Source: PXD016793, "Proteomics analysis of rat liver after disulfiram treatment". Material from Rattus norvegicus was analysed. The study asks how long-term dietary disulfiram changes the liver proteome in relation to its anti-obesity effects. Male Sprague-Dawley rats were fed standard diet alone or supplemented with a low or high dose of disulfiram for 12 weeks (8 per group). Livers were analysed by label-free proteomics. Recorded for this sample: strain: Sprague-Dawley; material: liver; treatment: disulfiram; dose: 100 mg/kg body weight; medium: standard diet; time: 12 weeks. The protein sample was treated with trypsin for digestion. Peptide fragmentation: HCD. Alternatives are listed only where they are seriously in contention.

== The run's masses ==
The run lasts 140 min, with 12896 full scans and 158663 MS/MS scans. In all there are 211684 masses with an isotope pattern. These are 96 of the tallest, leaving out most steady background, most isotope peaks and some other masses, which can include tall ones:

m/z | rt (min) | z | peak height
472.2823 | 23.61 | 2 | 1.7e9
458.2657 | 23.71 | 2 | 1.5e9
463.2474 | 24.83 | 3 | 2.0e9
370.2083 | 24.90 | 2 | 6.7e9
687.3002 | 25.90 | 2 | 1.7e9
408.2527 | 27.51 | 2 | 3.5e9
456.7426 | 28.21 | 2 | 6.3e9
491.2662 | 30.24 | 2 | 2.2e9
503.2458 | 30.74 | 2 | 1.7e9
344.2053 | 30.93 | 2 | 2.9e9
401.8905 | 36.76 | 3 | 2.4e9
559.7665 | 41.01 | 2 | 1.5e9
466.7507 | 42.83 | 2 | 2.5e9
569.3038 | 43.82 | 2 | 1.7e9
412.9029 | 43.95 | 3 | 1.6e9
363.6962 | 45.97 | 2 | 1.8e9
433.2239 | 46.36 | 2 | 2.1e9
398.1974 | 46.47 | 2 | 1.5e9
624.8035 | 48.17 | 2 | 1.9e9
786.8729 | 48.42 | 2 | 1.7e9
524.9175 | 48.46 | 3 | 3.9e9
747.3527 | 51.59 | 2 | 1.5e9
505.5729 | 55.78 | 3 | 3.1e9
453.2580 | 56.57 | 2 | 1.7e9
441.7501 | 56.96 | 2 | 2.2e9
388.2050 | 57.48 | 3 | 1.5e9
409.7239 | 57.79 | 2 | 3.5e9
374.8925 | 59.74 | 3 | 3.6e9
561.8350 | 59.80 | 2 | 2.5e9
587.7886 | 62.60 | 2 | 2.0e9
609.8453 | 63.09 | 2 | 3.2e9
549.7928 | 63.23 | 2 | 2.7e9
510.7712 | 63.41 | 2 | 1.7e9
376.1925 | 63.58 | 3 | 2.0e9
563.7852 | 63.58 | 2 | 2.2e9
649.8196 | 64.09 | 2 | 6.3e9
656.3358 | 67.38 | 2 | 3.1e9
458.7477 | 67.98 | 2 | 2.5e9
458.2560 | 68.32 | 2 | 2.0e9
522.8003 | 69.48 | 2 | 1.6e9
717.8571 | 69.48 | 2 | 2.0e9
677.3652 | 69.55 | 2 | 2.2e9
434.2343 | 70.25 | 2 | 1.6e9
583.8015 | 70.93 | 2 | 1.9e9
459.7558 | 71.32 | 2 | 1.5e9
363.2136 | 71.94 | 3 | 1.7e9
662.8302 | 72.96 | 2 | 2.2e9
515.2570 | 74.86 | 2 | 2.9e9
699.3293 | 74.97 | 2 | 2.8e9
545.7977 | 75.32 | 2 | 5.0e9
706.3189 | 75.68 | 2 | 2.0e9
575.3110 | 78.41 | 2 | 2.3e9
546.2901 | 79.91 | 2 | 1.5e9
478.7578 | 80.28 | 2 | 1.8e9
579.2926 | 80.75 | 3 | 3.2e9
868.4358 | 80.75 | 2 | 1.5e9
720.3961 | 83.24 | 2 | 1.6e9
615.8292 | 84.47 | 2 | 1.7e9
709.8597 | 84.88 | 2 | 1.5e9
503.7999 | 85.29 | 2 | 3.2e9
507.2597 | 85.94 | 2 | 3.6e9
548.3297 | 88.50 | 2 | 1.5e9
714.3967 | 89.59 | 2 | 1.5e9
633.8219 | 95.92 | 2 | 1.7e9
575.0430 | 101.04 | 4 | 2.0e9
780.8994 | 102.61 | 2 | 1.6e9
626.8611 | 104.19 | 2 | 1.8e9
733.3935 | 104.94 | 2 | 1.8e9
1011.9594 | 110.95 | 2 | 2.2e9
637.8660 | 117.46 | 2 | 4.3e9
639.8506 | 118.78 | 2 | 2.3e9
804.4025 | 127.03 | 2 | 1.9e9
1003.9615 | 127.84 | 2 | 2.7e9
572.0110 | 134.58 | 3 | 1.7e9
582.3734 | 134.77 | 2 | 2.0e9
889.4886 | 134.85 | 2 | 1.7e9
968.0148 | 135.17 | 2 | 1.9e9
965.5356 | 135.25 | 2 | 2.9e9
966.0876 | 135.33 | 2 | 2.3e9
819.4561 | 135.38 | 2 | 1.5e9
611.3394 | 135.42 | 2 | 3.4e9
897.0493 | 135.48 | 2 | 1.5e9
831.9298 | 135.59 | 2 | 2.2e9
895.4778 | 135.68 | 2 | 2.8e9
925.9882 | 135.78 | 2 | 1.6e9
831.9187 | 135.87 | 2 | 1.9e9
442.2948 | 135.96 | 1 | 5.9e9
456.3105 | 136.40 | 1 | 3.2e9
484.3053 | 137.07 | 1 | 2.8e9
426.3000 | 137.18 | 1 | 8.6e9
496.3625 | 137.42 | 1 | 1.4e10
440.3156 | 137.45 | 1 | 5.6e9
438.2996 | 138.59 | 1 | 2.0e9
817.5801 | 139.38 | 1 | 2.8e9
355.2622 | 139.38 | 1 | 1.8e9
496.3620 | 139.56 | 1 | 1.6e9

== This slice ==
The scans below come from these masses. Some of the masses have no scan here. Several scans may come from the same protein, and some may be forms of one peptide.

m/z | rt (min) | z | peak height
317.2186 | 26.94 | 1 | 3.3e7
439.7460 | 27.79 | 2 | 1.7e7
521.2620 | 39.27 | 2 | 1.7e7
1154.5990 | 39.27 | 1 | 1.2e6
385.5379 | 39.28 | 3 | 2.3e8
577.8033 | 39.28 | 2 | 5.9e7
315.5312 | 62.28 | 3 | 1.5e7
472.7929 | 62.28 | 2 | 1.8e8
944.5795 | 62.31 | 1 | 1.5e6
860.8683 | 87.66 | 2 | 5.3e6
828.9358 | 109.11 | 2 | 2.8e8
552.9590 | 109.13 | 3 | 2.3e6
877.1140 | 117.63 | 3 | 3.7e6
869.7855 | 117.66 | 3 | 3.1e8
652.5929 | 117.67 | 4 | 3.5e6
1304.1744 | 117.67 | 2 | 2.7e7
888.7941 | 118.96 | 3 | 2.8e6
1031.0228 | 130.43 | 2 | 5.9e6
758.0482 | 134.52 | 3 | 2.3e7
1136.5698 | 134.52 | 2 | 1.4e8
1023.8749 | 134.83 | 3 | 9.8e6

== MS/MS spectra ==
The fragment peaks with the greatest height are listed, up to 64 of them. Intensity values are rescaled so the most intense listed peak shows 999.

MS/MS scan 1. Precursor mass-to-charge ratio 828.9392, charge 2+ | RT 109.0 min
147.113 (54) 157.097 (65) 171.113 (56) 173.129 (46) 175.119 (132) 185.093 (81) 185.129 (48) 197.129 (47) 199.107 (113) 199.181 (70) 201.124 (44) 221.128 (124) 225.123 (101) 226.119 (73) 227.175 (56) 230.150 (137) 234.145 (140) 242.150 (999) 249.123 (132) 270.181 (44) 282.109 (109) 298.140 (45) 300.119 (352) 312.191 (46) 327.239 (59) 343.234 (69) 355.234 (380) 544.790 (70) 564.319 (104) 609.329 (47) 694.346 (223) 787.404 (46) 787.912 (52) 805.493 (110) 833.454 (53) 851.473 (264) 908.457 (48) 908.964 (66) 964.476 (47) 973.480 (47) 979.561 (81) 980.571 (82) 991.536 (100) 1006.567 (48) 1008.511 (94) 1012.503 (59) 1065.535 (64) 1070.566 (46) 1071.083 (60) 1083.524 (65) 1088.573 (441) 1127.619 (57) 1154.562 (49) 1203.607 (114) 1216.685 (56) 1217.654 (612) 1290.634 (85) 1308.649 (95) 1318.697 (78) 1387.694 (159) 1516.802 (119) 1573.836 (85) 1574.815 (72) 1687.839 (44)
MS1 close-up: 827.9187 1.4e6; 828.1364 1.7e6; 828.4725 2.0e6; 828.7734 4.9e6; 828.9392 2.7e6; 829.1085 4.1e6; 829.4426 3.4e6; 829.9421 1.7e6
Sequences that fit:
1. VGIPSDPSANMGALISK - 99%
From: 2-aminomuconic semialdehyde dehydrogenase (Aldh8a1, D3ZXY4)
Ion assignments:
147.113 → y1
157.097 → b2
234.145 → y2
242.150 → int GAL
270.181 → b3
282.109 → int PSD-H2O
300.119 → int PSD
355.234 → int GALI
544.790 → y11 2+
694.346 → y14 2+
833.454 → y8
1070.566 → y11-H2O
1088.573 → y11
1203.607 → y12
1290.634 → y13
1387.694 → y14

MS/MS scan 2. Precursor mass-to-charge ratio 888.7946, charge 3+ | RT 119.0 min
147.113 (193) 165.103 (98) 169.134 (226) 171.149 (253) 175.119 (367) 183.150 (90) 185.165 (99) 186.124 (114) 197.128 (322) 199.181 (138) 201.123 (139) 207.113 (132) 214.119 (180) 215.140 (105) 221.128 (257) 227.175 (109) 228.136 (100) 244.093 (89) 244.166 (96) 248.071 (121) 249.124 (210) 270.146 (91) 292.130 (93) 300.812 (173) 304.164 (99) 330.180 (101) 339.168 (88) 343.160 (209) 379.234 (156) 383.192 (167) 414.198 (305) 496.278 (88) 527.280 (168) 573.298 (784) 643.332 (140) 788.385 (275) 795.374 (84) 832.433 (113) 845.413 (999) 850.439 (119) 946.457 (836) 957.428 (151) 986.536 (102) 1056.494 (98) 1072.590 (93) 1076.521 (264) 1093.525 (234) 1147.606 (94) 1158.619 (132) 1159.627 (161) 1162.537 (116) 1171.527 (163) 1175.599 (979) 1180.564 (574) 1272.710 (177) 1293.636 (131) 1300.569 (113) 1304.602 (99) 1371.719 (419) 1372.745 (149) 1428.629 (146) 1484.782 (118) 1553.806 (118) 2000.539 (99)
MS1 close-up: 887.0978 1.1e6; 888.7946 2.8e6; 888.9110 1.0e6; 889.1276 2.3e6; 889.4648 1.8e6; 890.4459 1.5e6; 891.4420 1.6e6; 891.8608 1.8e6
Sequences that fit:
1. [Carbamidomethyl]-VGEALVSHPEVPVISFTGSQPTAER - 60%
From: 2-aminomuconic semialdehyde dehydrogenase (Aldh8a1, D3ZXY4), if the peptide is right
Ion assignments:
169.134 → int VP-CO
175.119 → y1
186.124 → a2
197.128 → int VP
201.123 → int IS
214.119 → b2
221.128 → int FT-CO
249.124 → int FT
270.146 → int PTA
304.164 → y2
343.160 → b3
414.198 → b4
527.280 → b5
573.298 → y5
788.385 → y7
832.433 → b8-H2O
845.413 → y8
850.439 → b8
946.457 → y9
1076.521 → b10
1093.525 → y10
1147.606 → a11
1162.537 → y11-H2O
1175.599 → b11
1180.564 → y11
1293.636 → y12
1371.719 → b13
1553.806 → b15-H2O

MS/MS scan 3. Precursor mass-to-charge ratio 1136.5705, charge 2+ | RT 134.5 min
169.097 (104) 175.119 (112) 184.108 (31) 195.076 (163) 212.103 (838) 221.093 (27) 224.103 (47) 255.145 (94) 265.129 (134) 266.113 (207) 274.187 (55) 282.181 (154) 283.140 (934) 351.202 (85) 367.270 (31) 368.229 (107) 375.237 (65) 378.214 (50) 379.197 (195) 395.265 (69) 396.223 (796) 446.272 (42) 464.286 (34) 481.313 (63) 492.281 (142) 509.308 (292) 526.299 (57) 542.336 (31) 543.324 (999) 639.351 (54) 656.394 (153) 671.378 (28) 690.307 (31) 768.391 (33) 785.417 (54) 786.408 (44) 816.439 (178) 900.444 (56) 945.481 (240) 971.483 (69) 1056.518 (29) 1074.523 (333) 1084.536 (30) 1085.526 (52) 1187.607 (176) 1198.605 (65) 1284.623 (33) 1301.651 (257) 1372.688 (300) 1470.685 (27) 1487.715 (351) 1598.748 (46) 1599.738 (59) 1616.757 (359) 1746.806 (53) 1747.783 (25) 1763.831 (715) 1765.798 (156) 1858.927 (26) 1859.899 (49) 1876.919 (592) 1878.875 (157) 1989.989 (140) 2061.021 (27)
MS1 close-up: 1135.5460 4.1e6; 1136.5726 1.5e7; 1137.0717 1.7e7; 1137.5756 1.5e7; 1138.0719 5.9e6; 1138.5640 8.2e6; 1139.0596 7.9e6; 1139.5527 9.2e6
Sequences that fit:
1. NPAIIFEDANLEEC[Carbamidomethyl]IPATVR - 99%
From: 2-aminomuconic semialdehyde dehydrogenase (Aldh8a1, D3ZXY4)
Ion assignments:
169.097 → int PA
175.119 → y1
184.108 → a2
195.076 → b2-NH3
212.103 → b2
255.145 → a3
265.129 → b3-H2O
266.113 → b3-NH3
274.187 → y2
282.181 → int PAI
283.140 → b3
368.229 → a4
375.237 → y3
378.214 → b4-H2O
379.197 → b4-NH3
395.265 → int PAII
396.223 → b4
446.272 → y4
481.313 → a5
492.281 → b5-NH3
509.308 → b5
526.299 → y5-NH3
542.336 → int PAIIF
543.324 → y5
639.351 → b6-NH3
671.378 → int PAIIFE
768.391 → b7-NH3
785.417 → b7
816.439 → y7
900.444 → b8
945.481 → y8
971.483 → b9
1056.518 → y9-H2O
1074.523 → y9
1085.526 → b10
1187.607 → y10
1198.605 → b11
1284.623 → y11-NH3
1301.651 → y11
1372.688 → y12
1470.685 → y13-NH3
1487.715 → y13
1598.748 → y14-H2O
1599.738 → y14-NH3
1746.806 → y15-NH3
1763.831 → y15
1876.919 → y16
1989.989 → y17
2061.021 → y18

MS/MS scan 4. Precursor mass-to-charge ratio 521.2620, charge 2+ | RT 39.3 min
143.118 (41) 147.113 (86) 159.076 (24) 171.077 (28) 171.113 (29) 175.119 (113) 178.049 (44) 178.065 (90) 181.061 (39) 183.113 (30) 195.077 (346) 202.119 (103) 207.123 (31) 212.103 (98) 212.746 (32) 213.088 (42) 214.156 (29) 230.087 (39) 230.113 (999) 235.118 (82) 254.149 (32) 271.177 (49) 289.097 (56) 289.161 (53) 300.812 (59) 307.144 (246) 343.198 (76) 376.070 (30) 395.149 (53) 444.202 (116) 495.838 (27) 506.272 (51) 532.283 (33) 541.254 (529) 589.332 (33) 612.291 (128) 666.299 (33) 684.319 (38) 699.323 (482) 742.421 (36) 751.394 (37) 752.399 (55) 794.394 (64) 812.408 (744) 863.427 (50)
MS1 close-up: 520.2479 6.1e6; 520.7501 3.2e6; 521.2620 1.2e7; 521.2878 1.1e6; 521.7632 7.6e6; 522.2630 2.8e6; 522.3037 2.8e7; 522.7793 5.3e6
Sequences that fit:
1. TQLSAPHC[Carbamidomethyl]K - 99%
From: 2-aminomuconic semialdehyde dehydrogenase (Aldh8a1, D3ZXY4)
Ion assignments:
147.113 → y1
159.076 → int SA
202.119 → a2
207.123 → int PH-CO
212.103 → b2-H2O
213.088 → b2-NH3
230.113 → b2
235.118 → int PH
307.144 → y2
343.198 → b3
395.149 → int PHC[Carbamidomethyl]
444.202 → y3
541.254 → y4
612.291 → y5
699.323 → y6
794.394 → y7-H2O
812.408 → y7

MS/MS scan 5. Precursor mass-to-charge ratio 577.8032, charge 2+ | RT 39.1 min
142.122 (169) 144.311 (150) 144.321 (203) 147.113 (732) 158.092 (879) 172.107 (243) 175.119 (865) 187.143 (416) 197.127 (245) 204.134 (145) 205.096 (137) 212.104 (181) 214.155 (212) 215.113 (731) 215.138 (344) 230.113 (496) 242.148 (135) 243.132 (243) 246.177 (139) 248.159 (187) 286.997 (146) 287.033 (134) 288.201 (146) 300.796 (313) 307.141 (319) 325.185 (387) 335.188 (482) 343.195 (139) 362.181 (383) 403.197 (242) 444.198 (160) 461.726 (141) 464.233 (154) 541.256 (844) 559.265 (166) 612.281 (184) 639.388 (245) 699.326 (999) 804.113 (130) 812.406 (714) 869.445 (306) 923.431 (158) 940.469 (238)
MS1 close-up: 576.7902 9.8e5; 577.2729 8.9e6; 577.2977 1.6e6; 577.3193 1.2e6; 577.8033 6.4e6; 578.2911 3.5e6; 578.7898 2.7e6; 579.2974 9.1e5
Relative to scan 4, the neutral mass is about 113.08 Da heavier. The two peak together, so the shorter may have broken off the longer in the ion source. Recurring here: scan 4's y1, y2, y3, y4, y5, y6 and y7. Moved by the same mass: scan 4's b2 to 343.195 (b3 here).
Sequences that fit:
1. ITQLSAPHC[Carbamidomethyl]K - 99%
From: 2-aminomuconic semialdehyde dehydrogenase (Aldh8a1, D3ZXY4)
Ion assignments:
147.113 → y1
187.143 → a2
197.127 → b2-H2O
212.104 → int TQ-H2O
214.155 → int QL-CO
215.138 → b2
230.113 → int TQ
242.148 → int QL
307.141 → y2
325.185 → b3-H2O
343.195 → b3
444.198 → y3
461.726 → y8-H2O 2+
541.256 → y4
612.281 → y5
699.326 → y6
812.406 → y7
923.431 → y8-NH3
940.469 → y8

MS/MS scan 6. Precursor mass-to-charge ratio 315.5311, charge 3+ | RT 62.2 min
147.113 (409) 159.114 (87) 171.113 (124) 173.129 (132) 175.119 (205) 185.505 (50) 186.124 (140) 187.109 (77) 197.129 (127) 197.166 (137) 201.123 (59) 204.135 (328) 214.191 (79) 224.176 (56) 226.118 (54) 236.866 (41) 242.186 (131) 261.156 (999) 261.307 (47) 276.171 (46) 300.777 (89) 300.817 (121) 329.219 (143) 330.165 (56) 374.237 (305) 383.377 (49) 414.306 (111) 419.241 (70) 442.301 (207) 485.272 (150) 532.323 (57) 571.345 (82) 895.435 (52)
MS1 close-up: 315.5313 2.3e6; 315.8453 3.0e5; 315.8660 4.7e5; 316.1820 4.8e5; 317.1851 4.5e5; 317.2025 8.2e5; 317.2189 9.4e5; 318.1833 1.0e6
Sequences that fit:
1. KLSLELGGK - 99%
From: 2-aminomuconic semialdehyde dehydrogenase (Aldh8a1, D3ZXY4)
Ion assignments:
147.113 → y1
171.113 → int LG
173.129 → int LS-CO
186.124 → y2-H2O
187.109 → y2-NH3
201.123 → int LS
204.135 → y2
214.191 → a2
224.176 → b2-H2O
242.186 → b2
261.156 → y3
329.219 → b3
330.165 → int SLE
374.237 → y4
414.306 → a4
442.301 → b4
485.272 → y5-H2O
571.345 → b5

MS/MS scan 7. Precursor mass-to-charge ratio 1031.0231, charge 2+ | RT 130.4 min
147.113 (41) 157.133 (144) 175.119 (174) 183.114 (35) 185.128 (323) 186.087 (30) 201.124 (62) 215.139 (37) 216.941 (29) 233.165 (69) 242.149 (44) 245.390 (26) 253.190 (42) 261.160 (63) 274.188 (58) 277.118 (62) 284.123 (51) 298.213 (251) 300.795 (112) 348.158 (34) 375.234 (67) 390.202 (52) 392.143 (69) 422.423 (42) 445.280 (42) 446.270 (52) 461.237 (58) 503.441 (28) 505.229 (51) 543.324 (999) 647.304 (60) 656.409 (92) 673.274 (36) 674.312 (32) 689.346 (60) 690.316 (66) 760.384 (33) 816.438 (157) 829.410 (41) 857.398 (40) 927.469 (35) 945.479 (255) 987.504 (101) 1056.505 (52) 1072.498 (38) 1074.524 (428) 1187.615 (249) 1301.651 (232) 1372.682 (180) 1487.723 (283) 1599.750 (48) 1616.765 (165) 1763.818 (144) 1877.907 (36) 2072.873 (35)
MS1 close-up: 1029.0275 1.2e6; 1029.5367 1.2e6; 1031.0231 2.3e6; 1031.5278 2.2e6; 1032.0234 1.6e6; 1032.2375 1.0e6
Against scan 3, this peptide measures about 211.09 Da lighter. Recurring here: that scan's y7, y8, y9, y10, y11, y12, y13 and y15. Shifted by that mass: that scan's b4 to 185.128 (b2 here), b5 to 298.213 (b3 here), b8 to 689.346 (b6 here), b9 to 760.384 (b7 here), b11 to 987.504 (b9 here).
Sequences that fit:
1. AIIFEDANLEEC[Carbamidomethyl]IPATVR - 99%
From: 2-aminomuconic semialdehyde dehydrogenase (Aldh8a1, D3ZXY4)
Ion assignments:
157.133 → a2
175.119 → y1
183.114 → int TV-H2O
185.128 → b2
186.087 → int AN
201.124 → int TV
233.165 → int IF-CO
261.160 → int IF
274.188 → y2
277.118 → int FE
298.213 → b3
375.234 → y3
390.202 → int IFE
392.143 → int FED
445.280 → b4
446.270 → y4
505.229 → int IFED
543.324 → y5
656.409 → y6
689.346 → b6
760.384 → b7
816.438 → y7
857.398 → b8-NH3
927.469 → y8-H2O
945.479 → y8
987.504 → b9
1056.505 → y9-H2O
1074.524 → y9
1187.615 → y10
1301.651 → y11
1372.682 → y12
1487.723 → y13
1599.750 → y14-NH3
1616.765 → y14
1763.818 → y15

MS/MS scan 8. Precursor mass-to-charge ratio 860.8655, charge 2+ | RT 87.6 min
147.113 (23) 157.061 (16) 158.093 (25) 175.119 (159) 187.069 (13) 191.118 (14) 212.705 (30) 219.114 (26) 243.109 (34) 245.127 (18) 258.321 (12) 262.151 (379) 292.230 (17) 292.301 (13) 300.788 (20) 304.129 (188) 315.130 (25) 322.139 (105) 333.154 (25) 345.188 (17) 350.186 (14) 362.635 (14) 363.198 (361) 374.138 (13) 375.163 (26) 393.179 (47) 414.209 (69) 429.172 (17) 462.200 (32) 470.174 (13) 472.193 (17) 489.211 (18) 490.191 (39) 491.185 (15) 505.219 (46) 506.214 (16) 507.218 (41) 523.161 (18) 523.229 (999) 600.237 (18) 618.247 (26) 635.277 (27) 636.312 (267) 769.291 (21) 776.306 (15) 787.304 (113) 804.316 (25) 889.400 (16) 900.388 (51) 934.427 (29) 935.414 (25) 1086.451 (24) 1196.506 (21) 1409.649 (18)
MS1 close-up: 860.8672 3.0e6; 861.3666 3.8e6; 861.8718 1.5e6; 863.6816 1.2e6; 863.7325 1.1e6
Sequences that fit:
1. SSFANQGEIC[Trioxidation]LC[Carbamidomethyl]TSR - 90%
From: 2-aminomuconic semialdehyde dehydrogenase (Aldh8a1, D3ZXY4)
Ion assignments:
157.061 → b2-H2O
158.093 → y1-NH3
175.119 → y1
187.069 → int GE
191.118 → int FA-CO
219.114 → int FA
243.109 → int NQ
245.127 → y2-NH3
262.151 → y2
304.129 → b3-H2O
315.130 → int QGE
322.139 → b3
333.154 → int FAN
345.188 → y3-H2O
363.198 → y3
375.163 → b4-H2O
393.179 → b4
429.172 → int NQGE
462.200 → int LC[Carbamidomethyl]TS
489.211 → b5-H2O
490.191 → b5-NH3
505.219 → y4-H2O
506.214 → y8-H2O 2+
507.218 → b5
523.229 → y4
618.247 → b6-NH3
635.277 → b6
636.312 → y5
769.291 → y6-H2O
787.304 → y6
804.316 → b8-NH3
900.388 → y7
934.427 → b9
1086.451 → y9
1196.506 → y10-H2O

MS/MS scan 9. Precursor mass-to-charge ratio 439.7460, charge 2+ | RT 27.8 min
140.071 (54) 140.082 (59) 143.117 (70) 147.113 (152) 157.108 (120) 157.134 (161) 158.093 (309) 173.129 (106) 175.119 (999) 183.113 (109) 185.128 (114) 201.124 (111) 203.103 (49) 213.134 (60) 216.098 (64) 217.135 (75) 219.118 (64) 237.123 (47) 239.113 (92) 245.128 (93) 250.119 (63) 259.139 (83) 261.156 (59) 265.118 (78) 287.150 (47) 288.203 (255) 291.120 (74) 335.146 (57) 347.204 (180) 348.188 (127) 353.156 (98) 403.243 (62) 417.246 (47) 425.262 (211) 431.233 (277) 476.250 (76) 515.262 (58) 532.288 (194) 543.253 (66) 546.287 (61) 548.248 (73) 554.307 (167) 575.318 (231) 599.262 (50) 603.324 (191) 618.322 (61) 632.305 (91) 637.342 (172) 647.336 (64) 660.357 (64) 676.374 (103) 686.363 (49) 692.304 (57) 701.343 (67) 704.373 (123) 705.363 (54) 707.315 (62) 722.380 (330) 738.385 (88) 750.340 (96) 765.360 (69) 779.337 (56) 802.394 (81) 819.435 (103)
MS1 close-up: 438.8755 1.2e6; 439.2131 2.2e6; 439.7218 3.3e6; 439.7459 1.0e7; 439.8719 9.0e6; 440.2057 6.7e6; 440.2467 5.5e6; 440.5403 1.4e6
Sequences that fit:
1. RFVEATR - 99%
From: 2-aminomuconic semialdehyde dehydrogenase (Aldh8a1, D3ZXY4)
Ion assignments:
157.108 → y1-H2O
158.093 → y1-NH3
175.119 → y1
259.139 → y2-NH3
287.150 → b2-NH3
347.204 → y3
403.243 → b3
431.233 → prec-NH3 2+
476.250 → y4
515.262 → b4-NH3
532.288 → b4
575.318 → y5
603.324 → b5
676.374 → a6
686.363 → b6-H2O
704.373 → b6
705.363 → y6-NH3
722.380 → y6
Likely co-fragmented peptide: HTNYTM[Oxidation]EHIR [z=3] - b2 239.113, y2 288.203, b3 353.156, y3 425.262, y4 554.307, y5 701.343

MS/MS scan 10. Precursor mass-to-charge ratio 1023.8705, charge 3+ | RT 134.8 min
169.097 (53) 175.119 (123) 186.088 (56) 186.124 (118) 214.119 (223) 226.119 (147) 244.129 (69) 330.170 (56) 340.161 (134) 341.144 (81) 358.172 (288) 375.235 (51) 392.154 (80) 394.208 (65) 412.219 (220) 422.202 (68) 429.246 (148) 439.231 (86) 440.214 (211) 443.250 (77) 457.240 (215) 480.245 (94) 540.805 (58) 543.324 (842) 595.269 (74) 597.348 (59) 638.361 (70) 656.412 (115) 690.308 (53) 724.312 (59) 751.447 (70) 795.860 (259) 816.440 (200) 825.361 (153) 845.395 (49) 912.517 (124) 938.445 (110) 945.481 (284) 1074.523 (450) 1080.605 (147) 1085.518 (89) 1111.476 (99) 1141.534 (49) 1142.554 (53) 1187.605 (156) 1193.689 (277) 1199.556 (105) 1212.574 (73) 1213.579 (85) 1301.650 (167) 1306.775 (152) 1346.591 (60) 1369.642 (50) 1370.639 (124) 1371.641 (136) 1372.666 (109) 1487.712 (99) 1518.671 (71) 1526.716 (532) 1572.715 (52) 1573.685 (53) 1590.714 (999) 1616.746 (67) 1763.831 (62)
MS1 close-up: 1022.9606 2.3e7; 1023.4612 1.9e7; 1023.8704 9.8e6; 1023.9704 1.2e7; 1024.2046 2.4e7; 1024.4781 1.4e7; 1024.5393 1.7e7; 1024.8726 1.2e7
Relative to scan 3, the neutral mass is about 797.46 Da heavier. The peaks in common include scan 3's y5, y7, y8, y9, y10, y11, y13 and y15. Shifted by that mass: scan 3's b3 to 1080.605 (b11 here), b4 to 1193.689 (b12 here), b5 to 1306.775 (b13 here).
Sequences that fit:
1. LSLELGGKNPAIIFEDANLEEC[Carbamidomethyl]IPATVR - 99%
From: 2-aminomuconic semialdehyde dehydrogenase (Aldh8a1, D3ZXY4)
Ion assignments:
175.119 → y1
375.235 → y3
429.246 → y4-NH3
443.250 → b4
540.805 → b11 2+
543.324 → y5
597.348 → b12 2+
656.412 → y6
816.440 → y7
912.517 → b9
945.481 → y8
1074.523 → y9
1080.605 → b11
1187.605 → y10
1193.689 → b12
1301.650 → y11
1306.775 → b13
1487.712 → y13
1616.746 → y14
1763.831 → y15

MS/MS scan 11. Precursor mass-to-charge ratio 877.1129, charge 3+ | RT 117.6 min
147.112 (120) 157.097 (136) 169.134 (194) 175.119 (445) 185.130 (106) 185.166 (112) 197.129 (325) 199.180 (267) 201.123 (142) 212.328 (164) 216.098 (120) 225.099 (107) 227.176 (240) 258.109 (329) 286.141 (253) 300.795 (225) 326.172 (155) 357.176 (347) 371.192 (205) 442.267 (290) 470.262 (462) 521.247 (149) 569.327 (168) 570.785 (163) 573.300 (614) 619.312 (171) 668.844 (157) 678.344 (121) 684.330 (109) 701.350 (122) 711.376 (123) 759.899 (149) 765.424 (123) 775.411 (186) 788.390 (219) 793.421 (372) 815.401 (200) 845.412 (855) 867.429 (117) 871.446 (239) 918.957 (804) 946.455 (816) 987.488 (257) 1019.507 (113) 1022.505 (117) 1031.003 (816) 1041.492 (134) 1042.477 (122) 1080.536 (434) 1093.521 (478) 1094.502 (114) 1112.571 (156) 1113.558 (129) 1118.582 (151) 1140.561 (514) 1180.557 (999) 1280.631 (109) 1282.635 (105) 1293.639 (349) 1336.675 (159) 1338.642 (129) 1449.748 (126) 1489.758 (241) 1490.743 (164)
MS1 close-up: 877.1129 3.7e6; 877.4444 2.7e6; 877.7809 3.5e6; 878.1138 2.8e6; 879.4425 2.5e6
Sequences that fit:
1. VGEALVSHPEVPVISFTGSQPTAER + a sodium ion in place of a proton (+21.982 Da) (site open) - 90%
From: 2-aminomuconic semialdehyde dehydrogenase (Aldh8a1, D3ZXY4)
Ion assignments:
157.097 → b2
169.134 → int VP-CO
175.119 → y1
185.130 → int AL
197.129 → int VP
201.123 → int IS
216.098 → int SQ
225.099 → int SH
258.109 → int GEA
286.141 → b3
357.176 → b4
371.192 → int GEAL
442.267 → a5
470.262 → b5
521.247 → b10 2+
569.327 → b6
570.785 → b11 2+
573.300 → y5
619.312 → b12 2+
668.844 → b13 2+
684.330 → y6-NH3
701.350 → y6
759.899 → b15-H2O 2+
765.424 → a8
775.411 → b8-H2O
788.390 → y7
793.421 → b8
845.412 → y8
871.446 → prec-NH3 3+
918.957 → y17 2+
946.455 → y9
987.488 → y18 2+
1022.505 → y19-NH3 2+
1031.003 → y19 2+
1041.492 → b10
1080.536 → y20 2+
1093.521 → y10
1112.571 → a11
1140.561 → b11
1180.557 → y11
1293.639 → y12
1336.675 → b13
1449.748 → b14
1489.758 → y14

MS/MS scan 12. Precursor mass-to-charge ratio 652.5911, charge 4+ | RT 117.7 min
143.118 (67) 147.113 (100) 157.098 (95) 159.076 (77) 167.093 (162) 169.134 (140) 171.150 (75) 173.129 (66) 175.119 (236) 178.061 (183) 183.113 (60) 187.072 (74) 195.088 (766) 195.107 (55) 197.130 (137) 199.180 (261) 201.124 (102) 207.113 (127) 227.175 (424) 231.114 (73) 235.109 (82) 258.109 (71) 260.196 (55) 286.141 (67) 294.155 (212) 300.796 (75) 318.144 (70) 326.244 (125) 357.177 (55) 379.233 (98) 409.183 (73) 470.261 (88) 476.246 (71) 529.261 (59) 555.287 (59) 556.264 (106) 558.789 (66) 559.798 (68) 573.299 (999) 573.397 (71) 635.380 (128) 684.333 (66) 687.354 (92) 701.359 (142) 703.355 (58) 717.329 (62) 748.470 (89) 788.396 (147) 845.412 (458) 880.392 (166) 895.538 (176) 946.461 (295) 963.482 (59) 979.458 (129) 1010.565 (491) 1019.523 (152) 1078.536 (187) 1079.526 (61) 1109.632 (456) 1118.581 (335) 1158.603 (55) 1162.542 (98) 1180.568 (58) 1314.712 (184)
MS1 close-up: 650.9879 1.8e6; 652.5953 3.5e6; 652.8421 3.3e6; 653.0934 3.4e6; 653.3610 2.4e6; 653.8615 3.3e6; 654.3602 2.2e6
Against scan 11, the neutral mass is about 21.98 Da lighter. The peaks in common include scan 11's b5, y1, y5, y6, y7, y8, y9 and y11. Shifted by that mass, divided by the ion's charge: scan 11's b10 to 1019.523, b11 to 1118.581, b11 2+ to 559.798, b13 to 1314.712.
Sequences that fit:
1. VGEALVSHPEVPVISFTGSQPTAER - 99%
From: 2-aminomuconic semialdehyde dehydrogenase (Aldh8a1, D3ZXY4)
Ion assignments:
157.098 → b2
175.119 → y1
258.109 → int GEA
286.141 → b3
357.177 → b4
470.261 → b5
476.246 → y4
555.287 → y5-H2O
559.798 → b11 2+
573.299 → y5
635.380 → int PEVPVI
684.333 → y6-NH3
701.359 → y6
788.396 → y7
845.412 → y8
946.461 → y9
1019.523 → b10
1118.581 → b11
1162.542 → y11-H2O
1180.568 → y11
1314.712 → b13

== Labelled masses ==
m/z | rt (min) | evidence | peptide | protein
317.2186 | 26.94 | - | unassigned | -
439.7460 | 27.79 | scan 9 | RFVEATR | Aldh8a1
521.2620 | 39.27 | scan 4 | TQLSAPHC[Carbamidomethyl]K | Aldh8a1
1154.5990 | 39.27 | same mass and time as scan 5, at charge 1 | ITQLSAPHC[Carbamidomethyl]K | Aldh8a1
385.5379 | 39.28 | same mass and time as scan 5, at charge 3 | ITQLSAPHC[Carbamidomethyl]K | Aldh8a1
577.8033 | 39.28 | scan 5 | ITQLSAPHC[Carbamidomethyl]K | Aldh8a1
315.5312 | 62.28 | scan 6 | KLSLELGGK | Aldh8a1
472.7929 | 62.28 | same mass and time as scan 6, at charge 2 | KLSLELGGK | Aldh8a1
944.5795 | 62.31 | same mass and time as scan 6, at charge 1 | KLSLELGGK | Aldh8a1
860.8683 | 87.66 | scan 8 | SSFANQGEIC[Trioxidation]LC[Carbamidomethyl]TSR | Aldh8a1
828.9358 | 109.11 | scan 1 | VGIPSDPSANMGALISK | Aldh8a1
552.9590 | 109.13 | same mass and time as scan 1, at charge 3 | VGIPSDPSANMGALISK | Aldh8a1
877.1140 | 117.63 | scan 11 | VGEALVSHPEVPVISFTGSQPTAER, carrying a sodium ion in place of a proton (+21.982 Da) at an undetermined site | Aldh8a1
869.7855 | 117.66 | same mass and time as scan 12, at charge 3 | VGEALVSHPEVPVISFTGSQPTAER | Aldh8a1
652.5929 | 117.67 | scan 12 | VGEALVSHPEVPVISFTGSQPTAER | Aldh8a1
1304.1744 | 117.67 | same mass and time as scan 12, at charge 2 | VGEALVSHPEVPVISFTGSQPTAER | Aldh8a1
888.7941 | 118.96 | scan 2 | [Carbamidomethyl]-VGEALVSHPEVPVISFTGSQPTAER (uncertain) | Aldh8a1, if the peptide is right
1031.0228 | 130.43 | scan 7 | AIIFEDANLEEC[Carbamidomethyl]IPATVR | Aldh8a1
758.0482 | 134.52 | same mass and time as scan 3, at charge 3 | NPAIIFEDANLEEC[Carbamidomethyl]IPATVR | Aldh8a1
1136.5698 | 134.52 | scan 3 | NPAIIFEDANLEEC[Carbamidomethyl]IPATVR | Aldh8a1
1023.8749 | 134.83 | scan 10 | LSLELGGKNPAIIFEDANLEEC[Carbamidomethyl]IPATVR | Aldh8a1

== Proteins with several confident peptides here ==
- Scans 1, 3, 4, 5, 6, 7, 8, 9, 10, 11 and 12: 10 peptides of 2-aminomuconic semialdehyde dehydrogenase (Aldh8a1, D3ZXY4). These scans cover residues 214-292, 306-312 and 316-332 of its 487 residues. Scan 2 may belong here too.